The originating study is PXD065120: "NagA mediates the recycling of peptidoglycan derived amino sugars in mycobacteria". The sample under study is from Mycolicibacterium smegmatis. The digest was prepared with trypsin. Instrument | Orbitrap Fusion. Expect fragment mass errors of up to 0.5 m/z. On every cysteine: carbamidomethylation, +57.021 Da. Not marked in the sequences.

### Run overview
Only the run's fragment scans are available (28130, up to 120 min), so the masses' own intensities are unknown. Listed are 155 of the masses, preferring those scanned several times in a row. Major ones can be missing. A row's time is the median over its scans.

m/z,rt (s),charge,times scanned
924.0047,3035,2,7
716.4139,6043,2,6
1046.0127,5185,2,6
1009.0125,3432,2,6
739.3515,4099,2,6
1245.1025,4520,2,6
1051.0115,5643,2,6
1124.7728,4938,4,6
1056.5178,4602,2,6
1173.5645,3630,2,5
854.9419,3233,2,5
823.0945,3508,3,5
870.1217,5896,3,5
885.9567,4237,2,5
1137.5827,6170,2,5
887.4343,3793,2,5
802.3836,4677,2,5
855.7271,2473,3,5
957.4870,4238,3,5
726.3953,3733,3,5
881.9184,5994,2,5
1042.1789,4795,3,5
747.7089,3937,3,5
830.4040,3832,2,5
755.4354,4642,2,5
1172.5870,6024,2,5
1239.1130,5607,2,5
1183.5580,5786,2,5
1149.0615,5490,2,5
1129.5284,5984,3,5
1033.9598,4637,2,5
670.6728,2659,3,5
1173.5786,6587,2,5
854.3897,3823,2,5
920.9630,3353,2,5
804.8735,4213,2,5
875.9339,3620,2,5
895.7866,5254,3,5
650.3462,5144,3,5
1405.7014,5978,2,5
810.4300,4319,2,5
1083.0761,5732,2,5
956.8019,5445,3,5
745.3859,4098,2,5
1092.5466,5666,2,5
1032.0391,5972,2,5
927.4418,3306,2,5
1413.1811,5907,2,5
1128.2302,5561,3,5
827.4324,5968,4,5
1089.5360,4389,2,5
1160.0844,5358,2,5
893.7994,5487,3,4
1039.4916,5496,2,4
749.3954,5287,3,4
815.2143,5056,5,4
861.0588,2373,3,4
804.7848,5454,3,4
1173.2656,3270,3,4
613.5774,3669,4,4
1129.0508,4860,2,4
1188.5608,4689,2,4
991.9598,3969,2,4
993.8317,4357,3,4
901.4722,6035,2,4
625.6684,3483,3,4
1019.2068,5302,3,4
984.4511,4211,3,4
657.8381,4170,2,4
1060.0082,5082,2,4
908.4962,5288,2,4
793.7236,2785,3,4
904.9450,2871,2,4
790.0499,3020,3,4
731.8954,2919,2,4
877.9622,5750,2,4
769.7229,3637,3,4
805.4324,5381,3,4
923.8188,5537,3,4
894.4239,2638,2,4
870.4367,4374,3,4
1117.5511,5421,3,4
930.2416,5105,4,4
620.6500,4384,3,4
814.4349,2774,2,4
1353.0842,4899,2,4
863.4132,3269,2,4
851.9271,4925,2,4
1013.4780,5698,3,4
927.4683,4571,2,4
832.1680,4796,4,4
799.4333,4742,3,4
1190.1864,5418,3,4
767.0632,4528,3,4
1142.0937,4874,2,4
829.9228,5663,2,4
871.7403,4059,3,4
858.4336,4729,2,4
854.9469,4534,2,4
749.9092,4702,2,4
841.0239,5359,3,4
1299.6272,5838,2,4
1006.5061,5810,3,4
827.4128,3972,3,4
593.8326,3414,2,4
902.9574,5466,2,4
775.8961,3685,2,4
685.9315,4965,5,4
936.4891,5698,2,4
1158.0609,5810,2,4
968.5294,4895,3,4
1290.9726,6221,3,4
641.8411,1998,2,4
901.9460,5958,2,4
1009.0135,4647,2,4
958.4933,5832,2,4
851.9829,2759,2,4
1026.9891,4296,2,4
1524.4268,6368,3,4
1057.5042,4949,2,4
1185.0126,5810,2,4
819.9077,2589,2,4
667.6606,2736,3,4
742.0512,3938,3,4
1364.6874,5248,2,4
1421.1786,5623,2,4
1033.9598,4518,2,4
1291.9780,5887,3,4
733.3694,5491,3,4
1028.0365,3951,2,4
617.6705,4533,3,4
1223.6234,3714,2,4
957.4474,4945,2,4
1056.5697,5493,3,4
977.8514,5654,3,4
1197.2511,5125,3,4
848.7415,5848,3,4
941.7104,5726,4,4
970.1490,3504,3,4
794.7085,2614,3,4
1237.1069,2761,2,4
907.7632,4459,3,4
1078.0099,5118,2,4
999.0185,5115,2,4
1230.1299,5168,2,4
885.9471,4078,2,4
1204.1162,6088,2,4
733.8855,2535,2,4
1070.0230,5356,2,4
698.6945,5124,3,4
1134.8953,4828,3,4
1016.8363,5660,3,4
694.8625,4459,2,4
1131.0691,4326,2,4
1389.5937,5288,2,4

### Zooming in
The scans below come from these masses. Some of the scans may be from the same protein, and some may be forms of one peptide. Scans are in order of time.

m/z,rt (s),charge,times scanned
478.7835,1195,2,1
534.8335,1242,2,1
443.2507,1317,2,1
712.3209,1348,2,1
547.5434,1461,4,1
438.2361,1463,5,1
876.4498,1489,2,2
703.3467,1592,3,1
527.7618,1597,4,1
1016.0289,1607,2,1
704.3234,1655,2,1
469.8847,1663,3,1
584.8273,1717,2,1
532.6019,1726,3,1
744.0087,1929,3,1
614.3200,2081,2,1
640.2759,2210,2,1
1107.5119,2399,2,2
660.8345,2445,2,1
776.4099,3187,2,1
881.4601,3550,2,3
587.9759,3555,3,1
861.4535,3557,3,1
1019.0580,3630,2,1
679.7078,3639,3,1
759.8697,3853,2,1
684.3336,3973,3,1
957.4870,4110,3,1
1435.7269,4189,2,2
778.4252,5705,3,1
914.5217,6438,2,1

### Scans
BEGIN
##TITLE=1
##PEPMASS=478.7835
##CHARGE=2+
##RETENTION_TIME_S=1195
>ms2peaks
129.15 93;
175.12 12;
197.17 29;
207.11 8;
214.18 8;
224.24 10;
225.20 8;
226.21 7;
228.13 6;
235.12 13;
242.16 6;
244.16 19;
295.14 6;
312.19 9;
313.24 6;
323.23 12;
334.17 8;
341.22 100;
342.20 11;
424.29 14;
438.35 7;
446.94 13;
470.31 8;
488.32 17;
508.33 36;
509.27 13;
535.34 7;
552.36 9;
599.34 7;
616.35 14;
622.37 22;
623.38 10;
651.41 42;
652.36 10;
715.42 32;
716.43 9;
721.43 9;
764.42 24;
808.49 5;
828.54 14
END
Fragment assignments:
ion	m/z
y2 +PK	244.16
y3 +P	341.22
y4 +M(+15.99)	488.32
y6 +VQ	715.42
y7 +I	828.54
b2 +KI	242.16
y1-H2O	129.15
b2-H2O	224.24
a2	214.18
b3-H2O or y3-H2O	323.23
y5 or b5	616.35
y6 13C	716.43
Rank 1: KIVQM(+15.99)PPK (prob. 0.99)
Protein: Propionyl-CoA carboxylase beta chain (MSMEG_1813, A0QTE7)

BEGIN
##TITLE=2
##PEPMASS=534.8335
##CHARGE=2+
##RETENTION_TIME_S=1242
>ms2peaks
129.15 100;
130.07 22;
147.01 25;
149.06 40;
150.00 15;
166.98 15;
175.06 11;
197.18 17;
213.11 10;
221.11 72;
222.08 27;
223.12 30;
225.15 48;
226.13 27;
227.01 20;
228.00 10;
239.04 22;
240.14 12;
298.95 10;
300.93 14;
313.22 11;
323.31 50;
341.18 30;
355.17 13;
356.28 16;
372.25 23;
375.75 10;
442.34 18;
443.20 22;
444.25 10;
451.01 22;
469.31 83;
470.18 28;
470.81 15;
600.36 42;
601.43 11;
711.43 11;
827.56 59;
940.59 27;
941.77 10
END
Relative to scan 1, the neutral mass is about 112.10 Da heavier. Shifted by that mass: that scan's y4 to 600.36 (y5 here), y6 to 827.56 (y7 here), y7 to 940.59 (y8 here).
Fragment assignments:
ion	m/z
y1 +K	147.01
y3 +PK	372.25
y4 +P	469.31
y5 +M	600.36
y7 +VQ	827.56
y8 +I	940.59
y8++	470.81
b3 +KIV	341.18
y1-H2O	129.15
y3-NH3	355.17
b2-NH3	225.15
b3-H2O	323.31
a3	313.22
y5++ or b5++	300.93
y4 13C	470.18
y5 13C	601.43
y8 13C	941.77
Rank 1: KIVQMPPKK (prob. 0.99)
Protein: Propionyl-CoA carboxylase beta chain (MSMEG_1813, A0QTE7)

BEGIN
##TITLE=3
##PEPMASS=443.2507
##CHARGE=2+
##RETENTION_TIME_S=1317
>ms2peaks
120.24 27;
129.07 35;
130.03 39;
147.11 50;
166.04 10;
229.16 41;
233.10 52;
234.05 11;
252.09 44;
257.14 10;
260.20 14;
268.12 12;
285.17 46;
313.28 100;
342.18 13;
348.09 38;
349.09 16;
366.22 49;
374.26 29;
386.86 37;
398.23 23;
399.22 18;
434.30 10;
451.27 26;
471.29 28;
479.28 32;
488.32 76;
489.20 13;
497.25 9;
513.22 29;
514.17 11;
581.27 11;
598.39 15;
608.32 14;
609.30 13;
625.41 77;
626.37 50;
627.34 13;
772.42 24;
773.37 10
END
Fragment assignments:
ion	m/z
y1 +K	147.11
y2 +I	260.20
y3 +N	374.26
y4 +N	488.32
y5 +H	625.41
y5++	313.28
y6 +F	772.42
y6++	386.86
b3 +IFH	398.23
y1-H2O	129.07
y4-NH3	471.29
a2	233.10
b5-H2O or y5-NH3	608.32
p-H2O++	434.30
immonium F	120.24
y4 13C	489.20
y6 13C	773.37
Rank 1: IFHNNIK (prob. 0.99)
Protein: Propionyl-CoA carboxylase beta chain (MSMEG_1813, A0QTE7)

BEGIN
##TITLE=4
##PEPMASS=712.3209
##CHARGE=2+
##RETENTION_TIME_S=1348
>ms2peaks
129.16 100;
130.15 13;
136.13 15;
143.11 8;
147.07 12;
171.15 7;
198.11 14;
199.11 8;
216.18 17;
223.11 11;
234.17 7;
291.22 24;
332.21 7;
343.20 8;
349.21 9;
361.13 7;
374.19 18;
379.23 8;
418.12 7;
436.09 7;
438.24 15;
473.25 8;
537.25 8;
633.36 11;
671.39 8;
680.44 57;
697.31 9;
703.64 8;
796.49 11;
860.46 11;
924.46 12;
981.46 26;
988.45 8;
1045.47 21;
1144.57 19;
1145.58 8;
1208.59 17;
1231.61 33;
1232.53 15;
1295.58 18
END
Fragment assignments:
ion	m/z
y1 +K	147.07
y2 +S	234.17
y3 +G	291.22
y4 +M(+15.99)	438.24
y5 +V	537.25
y6 +C	697.31
y6++	349.21
y7 +Y	860.46
y9 +GA	988.45
y10 +G	1045.47
y11 +Y	1208.59
y12 +S	1295.58
b2 +KS	216.18
b3 +Y	379.23
y1-H2O	129.16
b2-H2O	198.11
b3-H2O	361.13
b4-H2O	418.12
immonium Y	136.13
Rank 1: KSYGGAYCVM(+15.99)GSK (prob. 0.99)
Protein: Propionyl-CoA carboxylase beta chain (MSMEG_1813, A0QTE7)

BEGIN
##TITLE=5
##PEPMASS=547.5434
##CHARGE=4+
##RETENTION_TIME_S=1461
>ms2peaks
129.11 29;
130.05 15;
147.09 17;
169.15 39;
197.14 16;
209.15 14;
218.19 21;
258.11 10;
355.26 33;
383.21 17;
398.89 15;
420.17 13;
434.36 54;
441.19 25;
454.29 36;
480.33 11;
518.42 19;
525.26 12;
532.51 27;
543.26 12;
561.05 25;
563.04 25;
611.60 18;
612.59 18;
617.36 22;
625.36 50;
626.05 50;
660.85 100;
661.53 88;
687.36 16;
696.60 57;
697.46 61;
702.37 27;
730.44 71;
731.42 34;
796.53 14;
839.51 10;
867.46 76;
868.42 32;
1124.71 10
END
Fragment assignments:
ion	m/z
y1 +K	147.09
y2 +A	218.19
y3 +H	355.26
y4 +V	454.29
y6 +DK	697.46
y7 +V	796.53
y7++	398.89
y11	1124.71
y11++	563.04
b2 +RT	258.11
b5 +EET	617.36
b6 +L	730.44
b9++ +HPV	532.51
b10++ +G	561.05
b11++ +E	625.36
b13++ +AA	696.60
b13-H2O++	687.36
a6	702.37
a7	839.51
a1 or y1-H2O	129.11
b7++ or y8++	434.36
y13+++ or b12+++	441.19
b12++ or y13++	660.85
p-H2O++++	543.26
b6 13C	731.42
Rank 1: RTEETLHPVGEAAVDKVHAK (prob. 0.99)
Protein: Propionyl-CoA carboxylase beta chain (MSMEG_1813, A0QTE7)

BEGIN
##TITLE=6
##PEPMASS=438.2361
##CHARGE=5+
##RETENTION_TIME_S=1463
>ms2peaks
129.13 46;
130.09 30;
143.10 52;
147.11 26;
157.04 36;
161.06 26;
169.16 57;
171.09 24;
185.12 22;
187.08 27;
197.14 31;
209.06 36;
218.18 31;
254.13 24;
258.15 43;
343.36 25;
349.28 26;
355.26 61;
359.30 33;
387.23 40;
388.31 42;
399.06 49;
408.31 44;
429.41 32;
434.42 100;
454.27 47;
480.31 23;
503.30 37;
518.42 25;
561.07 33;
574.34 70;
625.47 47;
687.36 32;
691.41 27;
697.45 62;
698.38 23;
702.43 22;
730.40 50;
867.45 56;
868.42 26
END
The same neutral mass as scan 5, at another charge and at about the same time. Shared peaks include scan 5's b6, b10++, b11++, y1, y2, y3, y4 and y6.
Fragment assignments:
ion	m/z
y1 +K	147.11
y2 +A	218.18
y3 +H	355.26
y4 +V	454.27
y6 +DK	697.45
y6++	349.28
b2 +RT	258.15
b3 +E	387.23
b6 +ETL	730.40
b10++	561.07
b11++ +E	625.47
b3-H2O++	185.12
a3	359.30
a6	702.43
a1 or y1-H2O	129.13
b7++ or y8++	434.42
y6 13C	698.38
Rank 1: RTEETLHPVGEAAVDKVHAK (prob. 0.99)
Protein: Propionyl-CoA carboxylase beta chain (MSMEG_1813, A0QTE7)

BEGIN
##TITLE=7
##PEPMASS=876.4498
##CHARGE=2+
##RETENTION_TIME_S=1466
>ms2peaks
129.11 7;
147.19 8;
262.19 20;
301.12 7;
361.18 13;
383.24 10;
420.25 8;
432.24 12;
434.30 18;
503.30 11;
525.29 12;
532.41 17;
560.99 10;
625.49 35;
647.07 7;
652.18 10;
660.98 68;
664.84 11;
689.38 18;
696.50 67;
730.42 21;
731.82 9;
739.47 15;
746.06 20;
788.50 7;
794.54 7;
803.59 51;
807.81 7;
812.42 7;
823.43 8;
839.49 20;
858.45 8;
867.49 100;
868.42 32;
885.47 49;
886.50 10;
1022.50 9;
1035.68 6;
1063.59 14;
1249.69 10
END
Compared with scan 6, the neutral mass is about 435.26 Da lighter. The peaks in common include that scan's b6, b10++, b11++ and y1. Shifted by that mass: that scan's y6 to 262.19 (y2 here).
Fragment assignments:
ion	m/z
y1 +K	147.19
y2 +D	262.19
y3 +V	361.18
y4 +A	432.24
y5 +A	503.30
y7 +GE	689.38
y8 +V	788.50
y9 +P	885.47
y10 +H	1022.50
b6	730.42
b9 +HPV	1063.59
b9++	532.41
b10++ +G	560.99
b11 +E	1249.69
b11++	625.49
b12++ +A	660.98
b13++ +A	696.50
b14++ +V	746.06
b15++ +D	803.59
y9-H2O++	434.30
b15-H2O++	794.54
a7	839.49
a9	1035.68
y9 13C	886.50
Rank 1: RTEETLHPVGEAAVDK (prob. 0.99)
Protein: Propionyl-CoA carboxylase beta chain (MSMEG_1813, A0QTE7)

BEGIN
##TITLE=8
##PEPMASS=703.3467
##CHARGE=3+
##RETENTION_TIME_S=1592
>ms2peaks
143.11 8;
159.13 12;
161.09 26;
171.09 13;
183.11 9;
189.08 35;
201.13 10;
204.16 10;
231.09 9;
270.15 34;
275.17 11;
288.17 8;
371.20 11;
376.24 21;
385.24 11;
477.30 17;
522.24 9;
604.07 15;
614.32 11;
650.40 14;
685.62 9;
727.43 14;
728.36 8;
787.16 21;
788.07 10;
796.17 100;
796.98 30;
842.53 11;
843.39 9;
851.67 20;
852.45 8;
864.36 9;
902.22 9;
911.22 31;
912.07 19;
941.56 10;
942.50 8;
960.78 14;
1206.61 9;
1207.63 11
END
Fragment assignments:
ion	m/z
y2 +GK	204.16
y3 +A	275.17
y4 +T	376.24
y5 +T	477.30
y6 +H	614.32
y7 +I	727.43
y8 +D	842.53
y9 +V	941.56
y11 +HQ	1206.61
y11++	604.07
y15++	796.17
y17++ +TE	911.22
y18++ +V	960.78
b2 +TS	189.08
b3 +V	288.17
y15-H2O++	787.16
y16-H2O++	851.67
b2-H2O	171.09
b3-H2O	270.15
b4-H2O	371.20
a2	161.09
y7 13C	728.36
y9 13C	942.50
Rank 1: TSVTEPSAEHQVDIHTTAGK (prob. 0.99)
Protein: Propionyl-CoA carboxylase beta chain (MSMEG_1813, A0QTE7)

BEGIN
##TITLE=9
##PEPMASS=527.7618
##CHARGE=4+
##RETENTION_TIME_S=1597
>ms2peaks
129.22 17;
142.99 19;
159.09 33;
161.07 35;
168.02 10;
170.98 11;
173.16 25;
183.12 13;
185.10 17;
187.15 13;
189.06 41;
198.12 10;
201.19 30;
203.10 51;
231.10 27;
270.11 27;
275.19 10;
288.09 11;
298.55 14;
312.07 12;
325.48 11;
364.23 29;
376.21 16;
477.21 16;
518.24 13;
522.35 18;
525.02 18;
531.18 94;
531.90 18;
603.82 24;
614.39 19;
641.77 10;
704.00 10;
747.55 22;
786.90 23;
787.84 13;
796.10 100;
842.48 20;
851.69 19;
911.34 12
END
The same neutral mass as scan 8, at another charge and at about the same time. Shared peaks include that scan's y3, y4, y5, y6, y8, y11++, y15++ and y17++.
Fragment assignments:
ion	m/z
y3 +AGK	275.19
y4 +T	376.21
y5 +T	477.21
y6 +H	614.39
y7++ +I	364.23
y8 +D	842.48
y11++ +HQV	603.82
y13++ +AE	704.00
y14++ +S	747.55
y15++ +P	796.10
y15+++	531.18
y17++ +TE	911.34
b2 +TS	189.06
b3 +V	288.09
b5 +TE	518.24
y15-H2O++	786.90
b2-H2O	170.98
b3-H2O	270.11
a2	161.07
Rank 1: TSVTEPSAEHQVDIHTTAGK (prob. 0.99)
Protein: Propionyl-CoA carboxylase beta chain (MSMEG_1813, A0QTE7)

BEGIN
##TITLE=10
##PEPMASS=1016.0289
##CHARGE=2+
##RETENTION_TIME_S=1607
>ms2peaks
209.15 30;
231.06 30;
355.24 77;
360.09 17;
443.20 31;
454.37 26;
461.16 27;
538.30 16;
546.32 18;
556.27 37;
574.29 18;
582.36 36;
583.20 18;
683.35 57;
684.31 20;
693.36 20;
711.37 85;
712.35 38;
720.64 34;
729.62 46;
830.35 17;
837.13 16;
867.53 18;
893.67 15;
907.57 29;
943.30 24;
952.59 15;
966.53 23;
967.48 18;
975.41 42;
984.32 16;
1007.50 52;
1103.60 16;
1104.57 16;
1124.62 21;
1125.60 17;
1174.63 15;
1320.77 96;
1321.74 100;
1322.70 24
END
Compared with scan 6, the neutral mass is about 156.10 Da lighter. The peaks in common include that scan's y3 and y4. Moved by the same mass: that scan's b3 to 231.06 (b2 here), b6 to 574.29 (b5 here).
Fragment assignments:
ion	m/z
y3 +HAK	355.24
y4 +V	454.37
y5 +K	582.36
y8 +AVD	867.53
y11 +GEA	1124.62
y13 +PV	1320.77
y14++ +H	729.62
b2 +TE	231.06
b3 +E	360.09
b4 +T	461.16
b5 +L	574.29
b6 +H	711.37
b8 +PV	907.57
b4-H2O	443.20
b5-H2O	556.27
b6-H2O	693.36
a5	546.32
a6	683.35
p-H2O++	1007.50
y5 13C	583.20
b6 13C	712.35
y11 13C	1125.60
y13 13C	1321.74
Rank 1: TEETLHPVGEAAVDKVHAK (prob. 0.99)
Protein: Propionyl-CoA carboxylase beta chain (MSMEG_1813, A0QTE7)

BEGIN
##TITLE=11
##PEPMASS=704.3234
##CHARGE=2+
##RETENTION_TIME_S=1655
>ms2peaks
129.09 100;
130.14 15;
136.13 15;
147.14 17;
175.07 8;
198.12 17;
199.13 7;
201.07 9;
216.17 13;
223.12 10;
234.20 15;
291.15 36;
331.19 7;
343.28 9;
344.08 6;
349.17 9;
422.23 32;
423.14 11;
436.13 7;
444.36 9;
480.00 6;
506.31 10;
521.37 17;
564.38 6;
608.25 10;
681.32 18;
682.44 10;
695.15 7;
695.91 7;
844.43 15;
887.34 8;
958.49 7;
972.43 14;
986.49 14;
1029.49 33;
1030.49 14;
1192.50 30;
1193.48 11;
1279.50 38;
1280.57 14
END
Compared with scan 4, the neutral mass is about 16.00 Da lighter. The peaks in common include scan 4's b2, y1, y2 and y3. Shifted by that mass: that scan's y4 to 422.23, y5 to 521.37, y6 to 681.32, y7 to 844.43, y9 to 972.43.
Fragment assignments:
ion	m/z
y1 +K	147.14
y2 +S	234.20
y3 +G	291.15
y4 +M	422.23
y5 +V	521.37
y6 +C	681.32
y7 +Y	844.43
y9 +GA	972.43
y10 +G	1029.49
y11 +Y	1192.50
y12 +S	1279.50
b2 +KS	216.17
b4 +YG	436.13
b6 +GA	564.38
b8 +YC	887.34
b8++	444.36
b9 +V	986.49
y1-H2O	129.09
y10-H2O++	506.31
b2-H2O	198.12
a9	958.49
p-H2O++	695.15
immonium Y	136.13
y4 13C	423.14
y6 13C	682.44
y10 13C	1030.49
y11 13C	1193.48
y12 13C	1280.57
Rank 1: KSYGGAYCVMGSK (prob. 0.99)
Protein: Propionyl-CoA carboxylase beta chain (MSMEG_1813, A0QTE7)

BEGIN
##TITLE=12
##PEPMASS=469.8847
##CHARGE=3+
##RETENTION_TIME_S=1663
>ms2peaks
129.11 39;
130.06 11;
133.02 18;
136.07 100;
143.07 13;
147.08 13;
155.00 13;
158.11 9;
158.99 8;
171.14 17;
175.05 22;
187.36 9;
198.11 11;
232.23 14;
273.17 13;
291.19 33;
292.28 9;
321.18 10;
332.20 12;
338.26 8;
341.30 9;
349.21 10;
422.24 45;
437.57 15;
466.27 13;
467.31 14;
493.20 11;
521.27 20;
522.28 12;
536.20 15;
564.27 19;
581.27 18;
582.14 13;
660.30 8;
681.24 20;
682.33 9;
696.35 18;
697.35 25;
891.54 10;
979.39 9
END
Same neutral mass as scan 11, at another charge and at about the same time. Recurring here: scan 11's b6, y1, y3, y4, y5 and y6.
Fragment assignments:
ion	m/z
y1 +K	147.08
y3 +GS	291.19
y4 +M	422.24
y5 +V	521.27
y6 +C	681.24
y6++	341.30
b5	493.20
b6 +A	564.27
y1-H2O	129.11
y3-H2O	273.17
y6-H2O++	332.20
b2-H2O	198.11
immonium Y	136.07
y6 13C	682.33
Rank 1: KSYGGAYCVMGSK (prob. 0.99)
Protein: Propionyl-CoA carboxylase beta chain (MSMEG_1813, A0QTE7)

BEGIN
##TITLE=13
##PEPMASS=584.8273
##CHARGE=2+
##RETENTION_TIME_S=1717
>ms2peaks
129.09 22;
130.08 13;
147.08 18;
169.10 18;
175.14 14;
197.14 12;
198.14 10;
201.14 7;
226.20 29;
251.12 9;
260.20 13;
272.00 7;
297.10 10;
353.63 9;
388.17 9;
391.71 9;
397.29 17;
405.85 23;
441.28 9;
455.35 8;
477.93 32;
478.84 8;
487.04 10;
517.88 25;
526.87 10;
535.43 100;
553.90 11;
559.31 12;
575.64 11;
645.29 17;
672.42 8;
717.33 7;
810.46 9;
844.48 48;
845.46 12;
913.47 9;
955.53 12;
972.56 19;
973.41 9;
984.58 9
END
Fragment assignments:
ion	m/z
y1 +K	147.08
y2 +I	260.20
y3 +H	397.29
y5 +FT	645.29
y7 +AQ	844.48
y8 +Q	972.56
y8++	487.04
y9++ +P	535.43
b2 +VP	197.14
b8++	455.35
y1-H2O	129.09
y8-NH3	955.53
y8-H2O++	477.93
a2	169.10
a3	297.10
p-H2O++	575.64
y7 13C	845.46
y8 13C	973.41
Rank 1: VPQAQFTHIK (prob. 0.99)
Protein: Alcohol dehydrogenase GroES-like protein (MSMEI_6438, I7GGK5)

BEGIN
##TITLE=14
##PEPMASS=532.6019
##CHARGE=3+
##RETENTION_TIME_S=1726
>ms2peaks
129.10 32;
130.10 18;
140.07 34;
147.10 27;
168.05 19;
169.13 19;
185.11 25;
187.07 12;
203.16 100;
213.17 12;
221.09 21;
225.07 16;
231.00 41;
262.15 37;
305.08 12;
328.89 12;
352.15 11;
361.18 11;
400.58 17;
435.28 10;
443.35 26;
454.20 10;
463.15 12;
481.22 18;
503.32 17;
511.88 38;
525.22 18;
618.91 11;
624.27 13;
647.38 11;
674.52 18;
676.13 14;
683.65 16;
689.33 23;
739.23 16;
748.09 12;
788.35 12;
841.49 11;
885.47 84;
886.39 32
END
Relative to scan 7, the neutral mass is about 156.10 Da lighter. Recurring here: scan 7's y1, y2, y3, y5, y7, y8 and y9. Shifted by that mass, divided by the ion's charge: that scan's b9++ to 454.20 (b8++ here).
Fragment assignments:
ion	m/z
y1 +K	147.10
y2 +D	262.15
y3 +V	361.18
y5 +AA	503.32
y7 +GE	689.33
y8 +V	788.35
y9 +P	885.47
y9++	443.35
y10++ +H	511.88
y12++ +TL	618.91
y13++ +E	683.65
y14++ +E	748.09
b2 +TE	231.00
b8++	454.20
y1-H2O	129.10
y13-H2O++	674.52
b2-H2O	213.17
a2	203.16
y9 13C	886.39
Rank 1: TEETLHPVGEAAVDK (prob. 0.99)
Protein: Propionyl-CoA carboxylase beta chain (MSMEG_1813, A0QTE7)

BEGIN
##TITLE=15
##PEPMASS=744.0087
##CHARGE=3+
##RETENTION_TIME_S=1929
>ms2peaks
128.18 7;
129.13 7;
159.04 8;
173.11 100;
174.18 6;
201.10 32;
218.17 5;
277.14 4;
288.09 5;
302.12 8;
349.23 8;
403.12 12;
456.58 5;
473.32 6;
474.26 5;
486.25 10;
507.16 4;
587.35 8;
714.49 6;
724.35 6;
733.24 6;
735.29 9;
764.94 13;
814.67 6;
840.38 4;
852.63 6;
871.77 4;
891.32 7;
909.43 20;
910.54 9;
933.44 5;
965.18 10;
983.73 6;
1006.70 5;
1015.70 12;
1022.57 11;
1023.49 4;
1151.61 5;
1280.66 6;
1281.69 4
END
Fragment assignments:
ion	m/z
y2 +AK	218.17
y3 +M	349.23
y4 +H	486.25
y5 +T	587.35
y6 +H	724.35
y9 +GGA	909.43
y10 +L	1022.57
y11 +E	1151.61
y12 +E	1280.66
y13++ +M(+15.99)	714.49
y14++ +T	764.94
y15++ +V	814.67
y16++ +D	871.77
y18++ +GE	965.18
y19++ +T	1015.70
b2 +TV	201.10
b3 +T	302.12
a2	173.11
y9 13C	910.54
y10 13C	1023.49
y12 13C	1281.69
Rank 1: TVTGEDVTM(+15.99)EELGGAHTHMAK (prob. 0.99)
Protein: Propionyl-CoA carboxylase beta chain (MSMEG_1813, A0QTE7)

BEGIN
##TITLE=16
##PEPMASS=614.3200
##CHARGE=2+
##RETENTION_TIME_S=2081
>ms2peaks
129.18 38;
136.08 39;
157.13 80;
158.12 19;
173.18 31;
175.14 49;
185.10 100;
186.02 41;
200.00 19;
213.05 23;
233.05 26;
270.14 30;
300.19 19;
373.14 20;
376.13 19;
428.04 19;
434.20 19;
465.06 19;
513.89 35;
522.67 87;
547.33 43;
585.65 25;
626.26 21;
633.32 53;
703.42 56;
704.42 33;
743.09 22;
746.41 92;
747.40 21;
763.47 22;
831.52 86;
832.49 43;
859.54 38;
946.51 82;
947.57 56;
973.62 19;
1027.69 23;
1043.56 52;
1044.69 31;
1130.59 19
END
Fragment assignments: no ion series assigned
Rank 1: unassigned

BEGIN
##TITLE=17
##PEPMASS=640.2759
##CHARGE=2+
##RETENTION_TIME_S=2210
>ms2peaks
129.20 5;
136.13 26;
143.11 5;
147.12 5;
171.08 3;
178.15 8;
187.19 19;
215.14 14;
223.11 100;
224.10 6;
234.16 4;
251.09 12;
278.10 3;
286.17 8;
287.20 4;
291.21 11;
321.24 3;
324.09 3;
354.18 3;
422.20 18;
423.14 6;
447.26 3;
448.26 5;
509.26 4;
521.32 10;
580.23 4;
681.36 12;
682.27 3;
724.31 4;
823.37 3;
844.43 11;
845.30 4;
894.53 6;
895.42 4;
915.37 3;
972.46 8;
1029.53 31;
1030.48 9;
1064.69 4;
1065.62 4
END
Relative to scan 11, the neutral mass is about 128.10 Da lighter. The peaks in common include that scan's y2, y3, y4, y5, y6, y7, y9 and y10.
Fragment assignments:
ion	m/z
y1 +K	147.12
y2 +S	234.16
y3 +G	291.21
y4 +M	422.20
y5 +V	521.32
y6 +C	681.36
y7 +Y	844.43
y8 +A	915.37
y9 +G	972.46
y10 +G	1029.53
b2 +SY	251.09
y1-H2O	129.20
a2	223.11
immonium Y	136.13
y4 13C	423.14
y6 13C	682.27
y7 13C	845.30
y10 13C	1030.48
Rank 1: SYGGAYCVMGSK (prob. 0.99)
Protein: Propionyl-CoA carboxylase beta chain (MSMEG_1813, A0QTE7)

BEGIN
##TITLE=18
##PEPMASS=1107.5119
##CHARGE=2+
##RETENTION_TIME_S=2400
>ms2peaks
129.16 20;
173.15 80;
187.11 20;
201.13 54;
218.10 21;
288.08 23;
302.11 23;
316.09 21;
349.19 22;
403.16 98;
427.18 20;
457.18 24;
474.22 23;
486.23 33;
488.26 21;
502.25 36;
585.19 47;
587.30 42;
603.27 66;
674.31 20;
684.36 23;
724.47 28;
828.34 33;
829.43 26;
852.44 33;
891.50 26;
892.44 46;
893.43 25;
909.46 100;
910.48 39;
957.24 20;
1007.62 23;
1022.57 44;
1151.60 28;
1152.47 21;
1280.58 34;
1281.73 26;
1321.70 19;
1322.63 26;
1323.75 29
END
Against scan 15, the neutral mass is about 16.00 Da lighter. Recurring here: that scan's y3, y4, y5, y6, y9, y10, y11 and y12. Shifted by that mass, divided by the ion's charge: that scan's y18++ to 957.24, y19++ to 1007.62.
Fragment assignments:
ion	m/z
y2 +AK	218.10
y3 +M	349.19
y4 +H	486.23
y5 +T	587.30
y6 +H	724.47
y8 +GA	852.44
y9 +G	909.46
y10 +L	1022.57
y11 +E	1151.60
y12 +E	1280.58
y18++	957.24
y19++ +T	1007.62
b2 +TV	201.13
b3 +T	302.11
b5 +GE	488.26
b6 +D	603.27
y1-H2O	129.16
y9-H2O	891.50
y9-NH3	892.44
b6-H2O	585.19
b7-H2O	684.36
a2	173.15
a7	674.31
y9-NH3 13C	893.43
y9 13C	910.48
y11 13C	1152.47
y12 13C	1281.73
Rank 1: TVTGEDVTMEELGGAHTHMAK (prob. 0.99)
Protein: Propionyl-CoA carboxylase beta chain (MSMEG_1813, A0QTE7)

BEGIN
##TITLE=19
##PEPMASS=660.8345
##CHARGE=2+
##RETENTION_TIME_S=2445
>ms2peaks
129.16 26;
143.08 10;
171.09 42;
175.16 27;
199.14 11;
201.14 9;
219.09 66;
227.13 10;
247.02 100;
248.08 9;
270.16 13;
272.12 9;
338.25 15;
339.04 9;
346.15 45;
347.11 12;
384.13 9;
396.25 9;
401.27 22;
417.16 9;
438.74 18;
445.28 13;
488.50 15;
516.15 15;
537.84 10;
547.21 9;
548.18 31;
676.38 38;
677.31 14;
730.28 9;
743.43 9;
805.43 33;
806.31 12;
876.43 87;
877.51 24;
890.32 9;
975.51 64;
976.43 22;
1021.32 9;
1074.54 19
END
Fragment assignments:
ion	m/z
y1 +R	175.16
y3 +PE	401.27
y4 +F	548.18
y5 +K	676.38
y6 +E	805.43
y7 +A	876.43
y7++	438.74
y8 +V	975.51
y8++	488.50
y9 +V	1074.54
y9++	537.84
b2 +DM	247.02
b3 +V	346.15
b4 +V	445.28
b5 +A	516.15
y3-NH3	384.13
a2	219.09
a4	417.16
y5 13C	677.31
y6 13C	806.31
y7 13C	877.51
y8 13C	976.43
Rank 1: DMVVAEKFPER (prob. 0.99)
Protein: Pyrroline-5-carboxylate reductase (proC, I7F763)

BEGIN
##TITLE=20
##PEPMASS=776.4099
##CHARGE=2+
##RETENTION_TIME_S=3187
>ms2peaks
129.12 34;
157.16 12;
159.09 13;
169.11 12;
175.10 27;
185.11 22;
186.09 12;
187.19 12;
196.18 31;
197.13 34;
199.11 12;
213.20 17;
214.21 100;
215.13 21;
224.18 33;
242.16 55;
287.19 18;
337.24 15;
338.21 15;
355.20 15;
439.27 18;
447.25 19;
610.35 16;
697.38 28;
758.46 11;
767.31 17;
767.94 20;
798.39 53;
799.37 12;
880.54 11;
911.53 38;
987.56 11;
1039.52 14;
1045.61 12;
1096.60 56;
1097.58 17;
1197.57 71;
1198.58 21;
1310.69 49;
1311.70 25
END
Fragment assignments:
ion	m/z
y1 +R	175.10
y4 +ASN	447.25
y5 +Y	610.35
y6 +S	697.38
y7 +T	798.39
y8 +L	911.53
y9 +Q	1039.52
y10 +G	1096.60
y11 +T	1197.57
y12 +I	1310.69
b2 +QI	242.16
b3 +I	355.20
y1-H2O	157.16
b2-H2O	224.18
b3-H2O	337.24
b4-NH3	439.27
a2	214.21
p-H2O++	767.31
y7 13C	799.37
y10 13C	1097.58
y11 13C	1198.58
y12 13C	1311.70
Rank 1: QIITGQLTSYASNR (prob. 0.99)
Protein: Binding-protein-dependent transport systems inner membrane component (MSMEI_0625, I7G245)

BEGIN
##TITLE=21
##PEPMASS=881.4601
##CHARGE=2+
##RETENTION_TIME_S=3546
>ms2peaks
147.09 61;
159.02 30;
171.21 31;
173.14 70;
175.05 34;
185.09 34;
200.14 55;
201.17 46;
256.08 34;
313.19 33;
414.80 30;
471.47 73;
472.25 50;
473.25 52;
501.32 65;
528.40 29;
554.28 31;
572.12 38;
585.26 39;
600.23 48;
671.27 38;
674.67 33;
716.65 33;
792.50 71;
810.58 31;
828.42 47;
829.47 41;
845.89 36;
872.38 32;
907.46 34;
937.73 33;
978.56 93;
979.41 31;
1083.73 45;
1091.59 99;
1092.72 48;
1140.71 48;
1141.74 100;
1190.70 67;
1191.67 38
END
Fragment assignments:
ion	m/z
y1 +K	147.09
y7	792.50
y8 +D	907.46
y9 +A	978.56
y10 +L	1091.59
y11 +V	1190.70
y16++	810.58
y17++ +A	845.89
b3 +AAG	200.14
b6 +ASD	473.25
b8 +VV	671.27
b7-H2O	554.28
p-H2O++	872.38
y9 13C	979.41
y10 13C	1092.72
y11 13C	1191.67
Rank 1: AAGASDVVLADGFRDAVK (prob. 0.99)
Protein: NADPH quinone oxidoreductase FadB4 (fadB4, I7FI49)

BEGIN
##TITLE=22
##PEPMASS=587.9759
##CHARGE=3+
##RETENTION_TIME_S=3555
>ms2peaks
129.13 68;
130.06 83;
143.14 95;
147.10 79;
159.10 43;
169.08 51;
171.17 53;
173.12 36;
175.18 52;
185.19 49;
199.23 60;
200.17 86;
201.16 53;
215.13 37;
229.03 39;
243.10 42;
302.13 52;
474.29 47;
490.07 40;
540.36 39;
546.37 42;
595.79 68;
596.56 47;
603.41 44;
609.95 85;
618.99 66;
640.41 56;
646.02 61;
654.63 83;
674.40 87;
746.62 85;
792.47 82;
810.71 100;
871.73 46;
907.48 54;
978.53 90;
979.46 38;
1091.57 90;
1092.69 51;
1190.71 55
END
The same neutral mass as scan 21, in a different charge state and at about the same time. Recurring here: that scan's b3, y1, y7, y8, y9, y10, y11 and y16++.
Fragment assignments:
ion	m/z
y1 +K	147.10
y3++ +AV	159.10
y7	792.47
y8 +D	907.48
y9 +A	978.53
y9++	490.07
y10 +L	1091.57
y10++	546.37
y11 +V	1190.71
y11++	595.79
y14++ +SDV	746.62
y16++ +GA	810.71
b2 +AA	143.14
b3 +G	200.17
y1-H2O	129.13
y9 13C	979.46
y10 13C	1092.69
Rank 1: AAGASDVVLADGFRDAVK (prob. 0.99)
Protein: NADPH quinone oxidoreductase FadB4 (fadB4, I7FI49)

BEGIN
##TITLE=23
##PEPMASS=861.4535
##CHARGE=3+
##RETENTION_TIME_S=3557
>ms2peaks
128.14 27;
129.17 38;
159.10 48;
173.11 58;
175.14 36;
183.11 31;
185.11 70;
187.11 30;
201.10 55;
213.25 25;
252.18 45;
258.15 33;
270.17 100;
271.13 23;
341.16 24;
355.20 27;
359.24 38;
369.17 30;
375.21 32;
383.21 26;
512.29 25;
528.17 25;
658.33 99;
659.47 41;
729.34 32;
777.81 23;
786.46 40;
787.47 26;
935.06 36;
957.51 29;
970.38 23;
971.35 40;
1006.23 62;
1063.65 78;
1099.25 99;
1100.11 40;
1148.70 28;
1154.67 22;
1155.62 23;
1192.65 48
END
Fragment assignments:
ion	m/z
y3 +VEK	375.21
y6 +PAD	658.33
y7 +K	786.46
y10++ +VAV	528.17
y11 +V	1154.67
y14++ +HYV	777.81
y18++	970.38
b2 +VT	201.10
y1-H2O	129.17
b2-H2O	183.11
b3-H2O	270.17
b4-H2O	369.17
a2	173.11
y6 13C	659.47
y7 13C	787.47
Rank 1: VTSVADAAENAHYVVVAVKPADVEK (prob. 0.90)
Protein: Pyrroline-5-carboxylate reductase (proC, I7F763)

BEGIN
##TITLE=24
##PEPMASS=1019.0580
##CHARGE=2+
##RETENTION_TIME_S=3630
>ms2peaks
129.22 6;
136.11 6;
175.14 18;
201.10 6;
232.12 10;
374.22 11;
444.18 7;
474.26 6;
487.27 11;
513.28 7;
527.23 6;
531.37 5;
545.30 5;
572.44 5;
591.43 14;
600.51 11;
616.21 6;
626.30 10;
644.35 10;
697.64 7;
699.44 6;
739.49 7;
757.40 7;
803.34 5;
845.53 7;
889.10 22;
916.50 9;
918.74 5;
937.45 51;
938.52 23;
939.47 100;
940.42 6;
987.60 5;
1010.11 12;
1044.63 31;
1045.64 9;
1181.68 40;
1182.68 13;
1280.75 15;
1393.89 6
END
Fragment assignments:
ion	m/z
y1 +R	175.14
y4 +SVL	474.26
y9	845.53
y10 +A	916.50
y11 +A	987.60
y12 +G	1044.63
y13 +H	1181.68
y13++	591.43
y14 +V	1280.75
y15 +L	1393.89
y15++	697.64
b2 +LS	201.10
b5 +GGE	444.18
b6 +T	545.30
b7 +V	644.35
b8 +L	757.40
y6-H2O	600.51
b6-H2O	527.23
b7-H2O	626.30
b8-H2O	739.49
p-H2O++	1010.11
y12 13C	1045.64
y13 13C	1182.68
Rank 1: LSGGETVLVHGAAGGIGSSVLR (prob. 0.99)
Protein: NADPH quinone oxidoreductase FadB4 (fadB4, I7FI49)

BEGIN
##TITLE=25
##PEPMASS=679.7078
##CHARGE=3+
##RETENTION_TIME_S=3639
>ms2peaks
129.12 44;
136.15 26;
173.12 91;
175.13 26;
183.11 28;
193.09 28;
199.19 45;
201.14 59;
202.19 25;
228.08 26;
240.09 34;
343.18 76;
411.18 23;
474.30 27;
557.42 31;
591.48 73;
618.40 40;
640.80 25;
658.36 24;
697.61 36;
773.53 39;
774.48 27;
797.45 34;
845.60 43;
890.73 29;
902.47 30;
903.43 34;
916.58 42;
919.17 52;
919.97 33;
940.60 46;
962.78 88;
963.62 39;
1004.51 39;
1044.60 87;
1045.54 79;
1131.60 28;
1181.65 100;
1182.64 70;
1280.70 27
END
Same neutral mass as scan 24, in a different charge state and at about the same time. Shared peaks include scan 24's y4, y9, y10, y12, y13, y13++, y14 and y15++.
Fragment assignments:
ion	m/z
y1 +R	175.13
y4 +SVL	474.30
y6 +GS	618.40
y9 +GGI	845.60
y10 +A	916.58
y12 +GA	1044.60
y13 +H	1181.65
y13++	591.48
y14 +V	1280.70
y14++	640.80
y15++ +L	697.61
y17++ +TV	797.45
y19++ +GE	890.73
y20++ +G	919.17
y21++ +S	962.78
b2 +LS	201.14
b2-H2O	183.11
b18-H2O++	773.53
a2	173.12
y13 13C	1182.64
Rank 1: LSGGETVLVHGAAGGIGSSVLR (prob. 0.99)
Protein: NADPH quinone oxidoreductase FadB4 (fadB4, I7FI49)

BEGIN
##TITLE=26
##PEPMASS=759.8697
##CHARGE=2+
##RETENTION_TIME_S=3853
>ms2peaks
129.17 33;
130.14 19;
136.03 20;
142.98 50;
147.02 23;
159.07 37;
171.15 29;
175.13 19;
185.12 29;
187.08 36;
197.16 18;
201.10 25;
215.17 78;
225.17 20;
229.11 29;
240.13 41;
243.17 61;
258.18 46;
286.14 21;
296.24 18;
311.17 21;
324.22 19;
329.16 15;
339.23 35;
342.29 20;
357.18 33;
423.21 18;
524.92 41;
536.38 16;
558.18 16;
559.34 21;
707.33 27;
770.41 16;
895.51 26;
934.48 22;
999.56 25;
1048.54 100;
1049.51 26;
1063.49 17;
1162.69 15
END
Fragment assignments:
ion	m/z
y1 +K	147.02
y3 +FE	423.21
y4 +L	536.38
y9	1048.54
y9++	524.92
b2 +EL	243.17
b3 +V	342.29
y1-H2O	129.17
y2-H2O	258.18
y8-NH3	934.48
b2-H2O	225.17
b3-H2O	324.22
a2	215.17
y9 13C	1049.51
Rank 1: ELVEPGDNELFEK (prob. 0.99)
Protein: Isochorismatase hydrolase (MSMEI_4292, I7FPW5)

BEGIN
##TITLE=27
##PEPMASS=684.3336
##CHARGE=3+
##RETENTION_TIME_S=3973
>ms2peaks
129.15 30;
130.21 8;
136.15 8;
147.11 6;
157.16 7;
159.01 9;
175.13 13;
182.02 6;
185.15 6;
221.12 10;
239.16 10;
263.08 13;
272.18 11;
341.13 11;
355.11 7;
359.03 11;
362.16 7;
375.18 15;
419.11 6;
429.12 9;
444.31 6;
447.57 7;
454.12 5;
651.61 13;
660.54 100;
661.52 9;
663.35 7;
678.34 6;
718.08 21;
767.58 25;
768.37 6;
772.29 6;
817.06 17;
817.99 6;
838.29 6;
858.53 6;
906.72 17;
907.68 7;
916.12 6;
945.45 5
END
Fragment assignments:
ion	m/z
y1 +R	175.13
y3 +SL	375.18
y12++	660.54
y13++ +D	718.08
y14++ +V	767.58
y15++ +V	817.06
b3 +GVD	272.18
b4 +M(+15.99)	419.11
y12-H2O++	651.61
a2	129.15
Rank 1: GVDM(+15.99)VVDPVGGDRFTDSLR (prob. 0.99)
Protein: NADPH quinone oxidoreductase FadB4 (fadB4, I7FI49)

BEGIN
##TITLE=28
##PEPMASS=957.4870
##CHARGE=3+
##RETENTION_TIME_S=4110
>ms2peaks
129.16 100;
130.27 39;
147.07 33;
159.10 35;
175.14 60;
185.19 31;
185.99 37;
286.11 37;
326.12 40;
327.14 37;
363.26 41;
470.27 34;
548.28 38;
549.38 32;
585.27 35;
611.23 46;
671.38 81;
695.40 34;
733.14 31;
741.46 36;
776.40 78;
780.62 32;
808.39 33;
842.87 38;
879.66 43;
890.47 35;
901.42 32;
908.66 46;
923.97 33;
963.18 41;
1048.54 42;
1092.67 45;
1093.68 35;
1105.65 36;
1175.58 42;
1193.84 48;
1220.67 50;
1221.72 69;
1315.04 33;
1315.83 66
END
Fragment assignments:
ion	m/z
y1 +K	147.07
y3 +SE	363.26
y5 +NA	548.28
y7 +DI	776.40
b3 +VEG	286.11
b7	695.40
b8 +I	808.39
b11 +VAN	1092.67
b12 +Q	1220.67
b20++	1048.54
b21++ +D	1105.65
y1-H2O	129.16
b11 13C	1093.68
Rank 1: VEGRPVGIVANQPTQFAGCLDINASEK (prob. 0.90)
Protein: Propionyl-CoA carboxylase beta chain (MSMEG_1813, A0QTE7)

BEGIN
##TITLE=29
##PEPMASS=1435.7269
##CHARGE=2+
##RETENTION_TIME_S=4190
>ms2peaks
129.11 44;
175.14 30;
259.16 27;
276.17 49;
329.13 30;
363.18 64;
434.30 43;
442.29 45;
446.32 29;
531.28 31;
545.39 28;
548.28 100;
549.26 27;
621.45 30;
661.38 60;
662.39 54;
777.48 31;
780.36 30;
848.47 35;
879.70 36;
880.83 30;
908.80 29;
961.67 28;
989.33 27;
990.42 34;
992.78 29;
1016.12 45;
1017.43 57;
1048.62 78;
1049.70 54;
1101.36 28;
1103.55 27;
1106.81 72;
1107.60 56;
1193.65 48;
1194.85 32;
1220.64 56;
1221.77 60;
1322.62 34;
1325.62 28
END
Same neutral mass as scan 28, at another charge. The peaks in common include scan 28's b12, y3 and y5.
Fragment assignments:
ion	m/z
y2 +EK	276.17
y3 +S	363.18
y4 +A	434.30
y5 +N	548.28
y6 +I	661.38
y14++	777.48
b4	442.29
b12	1220.64
y1-H2O	129.11
y2-NH3	259.16
y5-NH3	531.28
b6-NH3	621.45
b10-NH3	961.67
a8	780.36
y5 13C	549.26
Rank 1: VEGRPVGIVANQPTQFAGCLDINASEK (prob. 0.90)
Protein: Propionyl-CoA carboxylase beta chain (MSMEG_1813, A0QTE7)

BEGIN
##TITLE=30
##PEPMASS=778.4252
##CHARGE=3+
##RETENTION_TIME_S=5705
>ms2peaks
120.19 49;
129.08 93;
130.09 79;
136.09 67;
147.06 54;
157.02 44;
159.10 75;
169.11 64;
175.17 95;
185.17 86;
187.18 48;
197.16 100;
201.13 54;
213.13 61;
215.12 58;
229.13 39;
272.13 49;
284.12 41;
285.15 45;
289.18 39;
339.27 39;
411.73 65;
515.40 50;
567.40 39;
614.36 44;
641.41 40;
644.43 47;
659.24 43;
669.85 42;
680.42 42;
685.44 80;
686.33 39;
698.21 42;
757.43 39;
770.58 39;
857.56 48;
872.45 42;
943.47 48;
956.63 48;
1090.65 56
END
Fragment assignments:
ion	m/z
y1 +R	175.17
y2 +N	289.18
y4 +IL	515.40
y5 +V	614.36
y6 +A	685.44
y12++	698.21
b2 +VL	213.13
a2	185.17
immonium F	120.19
y6 13C	686.33
Rank 1: VLFHDIITDITDQHAVILNR (prob. 0.90)
Protein: BMC circularly permuted domain-containing protein (MSMEG_0271, A0QP48)

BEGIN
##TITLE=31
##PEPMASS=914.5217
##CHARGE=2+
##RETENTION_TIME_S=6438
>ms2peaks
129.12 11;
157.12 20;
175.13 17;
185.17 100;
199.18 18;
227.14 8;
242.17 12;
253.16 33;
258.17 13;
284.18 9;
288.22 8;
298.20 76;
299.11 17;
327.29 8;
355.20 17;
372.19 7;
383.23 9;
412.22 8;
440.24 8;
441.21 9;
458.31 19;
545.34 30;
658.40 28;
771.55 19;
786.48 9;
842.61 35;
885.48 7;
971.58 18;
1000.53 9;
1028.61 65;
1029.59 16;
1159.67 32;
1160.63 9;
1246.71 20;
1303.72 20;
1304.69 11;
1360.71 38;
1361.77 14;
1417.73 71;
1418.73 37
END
Fragment assignments:
ion	m/z
y1 +R	175.13
y2 +L	288.22
y4 +GL	458.31
y5 +S	545.34
y6 +L	658.40
y7 +L	771.55
y8 +A	842.61
y9 +E	971.58
y10 +G	1028.61
y11 +M	1159.67
y12 +S	1246.71
y13 +G	1303.72
y14 +G	1360.71
y15 +G	1417.73
b2 +IA	185.17
b3 +I	298.20
y4-NH3	441.21
a2 or y1-H2O	157.12
a4 or y3-H2O	383.23
a5 or y4-H2O	440.24
y10 13C	1029.59
y11 13C	1160.63
y13 13C	1304.69
y14 13C	1361.77
y15 13C	1418.73
Rank 1: IAIIGGGSMGEALLSGLLR (prob. 0.99)
Protein: Pyrroline-5-carboxylate reductase (proC, I7F763)

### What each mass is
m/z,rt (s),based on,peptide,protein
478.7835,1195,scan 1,KIVQM(+15.99)PPK,Propionyl-CoA carboxylase beta chain (A0QTE7)
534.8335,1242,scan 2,KIVQMPPKK,Propionyl-CoA carboxylase beta chain (A0QTE7)
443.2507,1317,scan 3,IFHNNIK,Propionyl-CoA carboxylase beta chain (A0QTE7)
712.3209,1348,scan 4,KSYGGAYCVM(+15.99)GSK,Propionyl-CoA carboxylase beta chain (A0QTE7)
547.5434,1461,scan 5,RTEETLHPVGEAAVDKVHAK,Propionyl-CoA carboxylase beta chain (A0QTE7)
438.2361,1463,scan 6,RTEETLHPVGEAAVDKVHAK,Propionyl-CoA carboxylase beta chain (A0QTE7)
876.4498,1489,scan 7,RTEETLHPVGEAAVDK,Propionyl-CoA carboxylase beta chain (A0QTE7)
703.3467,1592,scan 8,TSVTEPSAEHQVDIHTTAGK,Propionyl-CoA carboxylase beta chain (A0QTE7)
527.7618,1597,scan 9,TSVTEPSAEHQVDIHTTAGK,Propionyl-CoA carboxylase beta chain (A0QTE7)
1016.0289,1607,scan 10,TEETLHPVGEAAVDKVHAK,Propionyl-CoA carboxylase beta chain (A0QTE7)
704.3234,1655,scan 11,KSYGGAYCVMGSK,Propionyl-CoA carboxylase beta chain (A0QTE7)
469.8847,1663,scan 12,KSYGGAYCVMGSK,Propionyl-CoA carboxylase beta chain (A0QTE7)
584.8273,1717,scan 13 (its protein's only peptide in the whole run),VPQAQFTHIK,Alcohol dehydrogenase GroES-like protein (I7GGK5) (rests on one peptide)
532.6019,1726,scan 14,TEETLHPVGEAAVDK,Propionyl-CoA carboxylase beta chain (A0QTE7)
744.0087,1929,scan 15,TVTGEDVTM(+15.99)EELGGAHTHMAK,Propionyl-CoA carboxylase beta chain (A0QTE7)
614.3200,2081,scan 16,unassigned,-
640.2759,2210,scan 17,SYGGAYCVMGSK,Propionyl-CoA carboxylase beta chain (A0QTE7)
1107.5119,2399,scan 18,TVTGEDVTMEELGGAHTHMAK,Propionyl-CoA carboxylase beta chain (A0QTE7)
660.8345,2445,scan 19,DMVVAEKFPER,proC
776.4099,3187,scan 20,QIITGQLTSYASNR,Binding-protein-dependent transport systems inner membrane component (I7G245)
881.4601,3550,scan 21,AAGASDVVLADGFRDAVK,fadB4
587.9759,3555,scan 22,AAGASDVVLADGFRDAVK,fadB4
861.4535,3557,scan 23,VTSVADAAENAHYVVVAVKPADVEK,proC
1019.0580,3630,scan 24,LSGGETVLVHGAAGGIGSSVLR,fadB4
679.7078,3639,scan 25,LSGGETVLVHGAAGGIGSSVLR,fadB4
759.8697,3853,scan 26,ELVEPGDNELFEK,Isochorismatase hydrolase (I7FPW5)
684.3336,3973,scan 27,GVDM(+15.99)VVDPVGGDRFTDSLR,fadB4
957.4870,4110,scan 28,VEGRPVGIVANQPTQFAGCLDINASEK,Propionyl-CoA carboxylase beta chain (A0QTE7)
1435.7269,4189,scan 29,VEGRPVGIVANQPTQFAGCLDINASEK,Propionyl-CoA carboxylase beta chain (A0QTE7)
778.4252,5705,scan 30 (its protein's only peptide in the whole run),VLFHDIITDITDQHAVILNR,BMC circularly permuted domain-containing protein (A0QP48) (rests on one peptide)
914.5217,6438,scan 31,IAIIGGGSMGEALLSGLLR,proC

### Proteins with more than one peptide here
- Scans 1, 2, 3, 4, 5, 6, 7, 8, 9, 10, 11, 12, 14, 15, 17, 18, 28 and 29: 12 peptides of Propionyl-CoA carboxylase beta chain (MSMEG_1813, A0QTE7). These scans cover residues 2-21, 28-47, 163-169, 217-237, 338-364, 424-436 and 528-536 of its 542 residues.
- Scans 19, 23 and 31: 3 peptides of Pyrroline-5-carboxylate reductase (proC, I7F763). These scans cover residues 4-22, 29-39 and 51-75 of its 286 residues.
- Scans 21, 22, 24, 25 and 27: 3 peptides of NADPH quinone oxidoreductase FadB4 (fadB4, I7FI49). These scans cover residues 136-157, 182-199 and 206-224 of its 323 residues.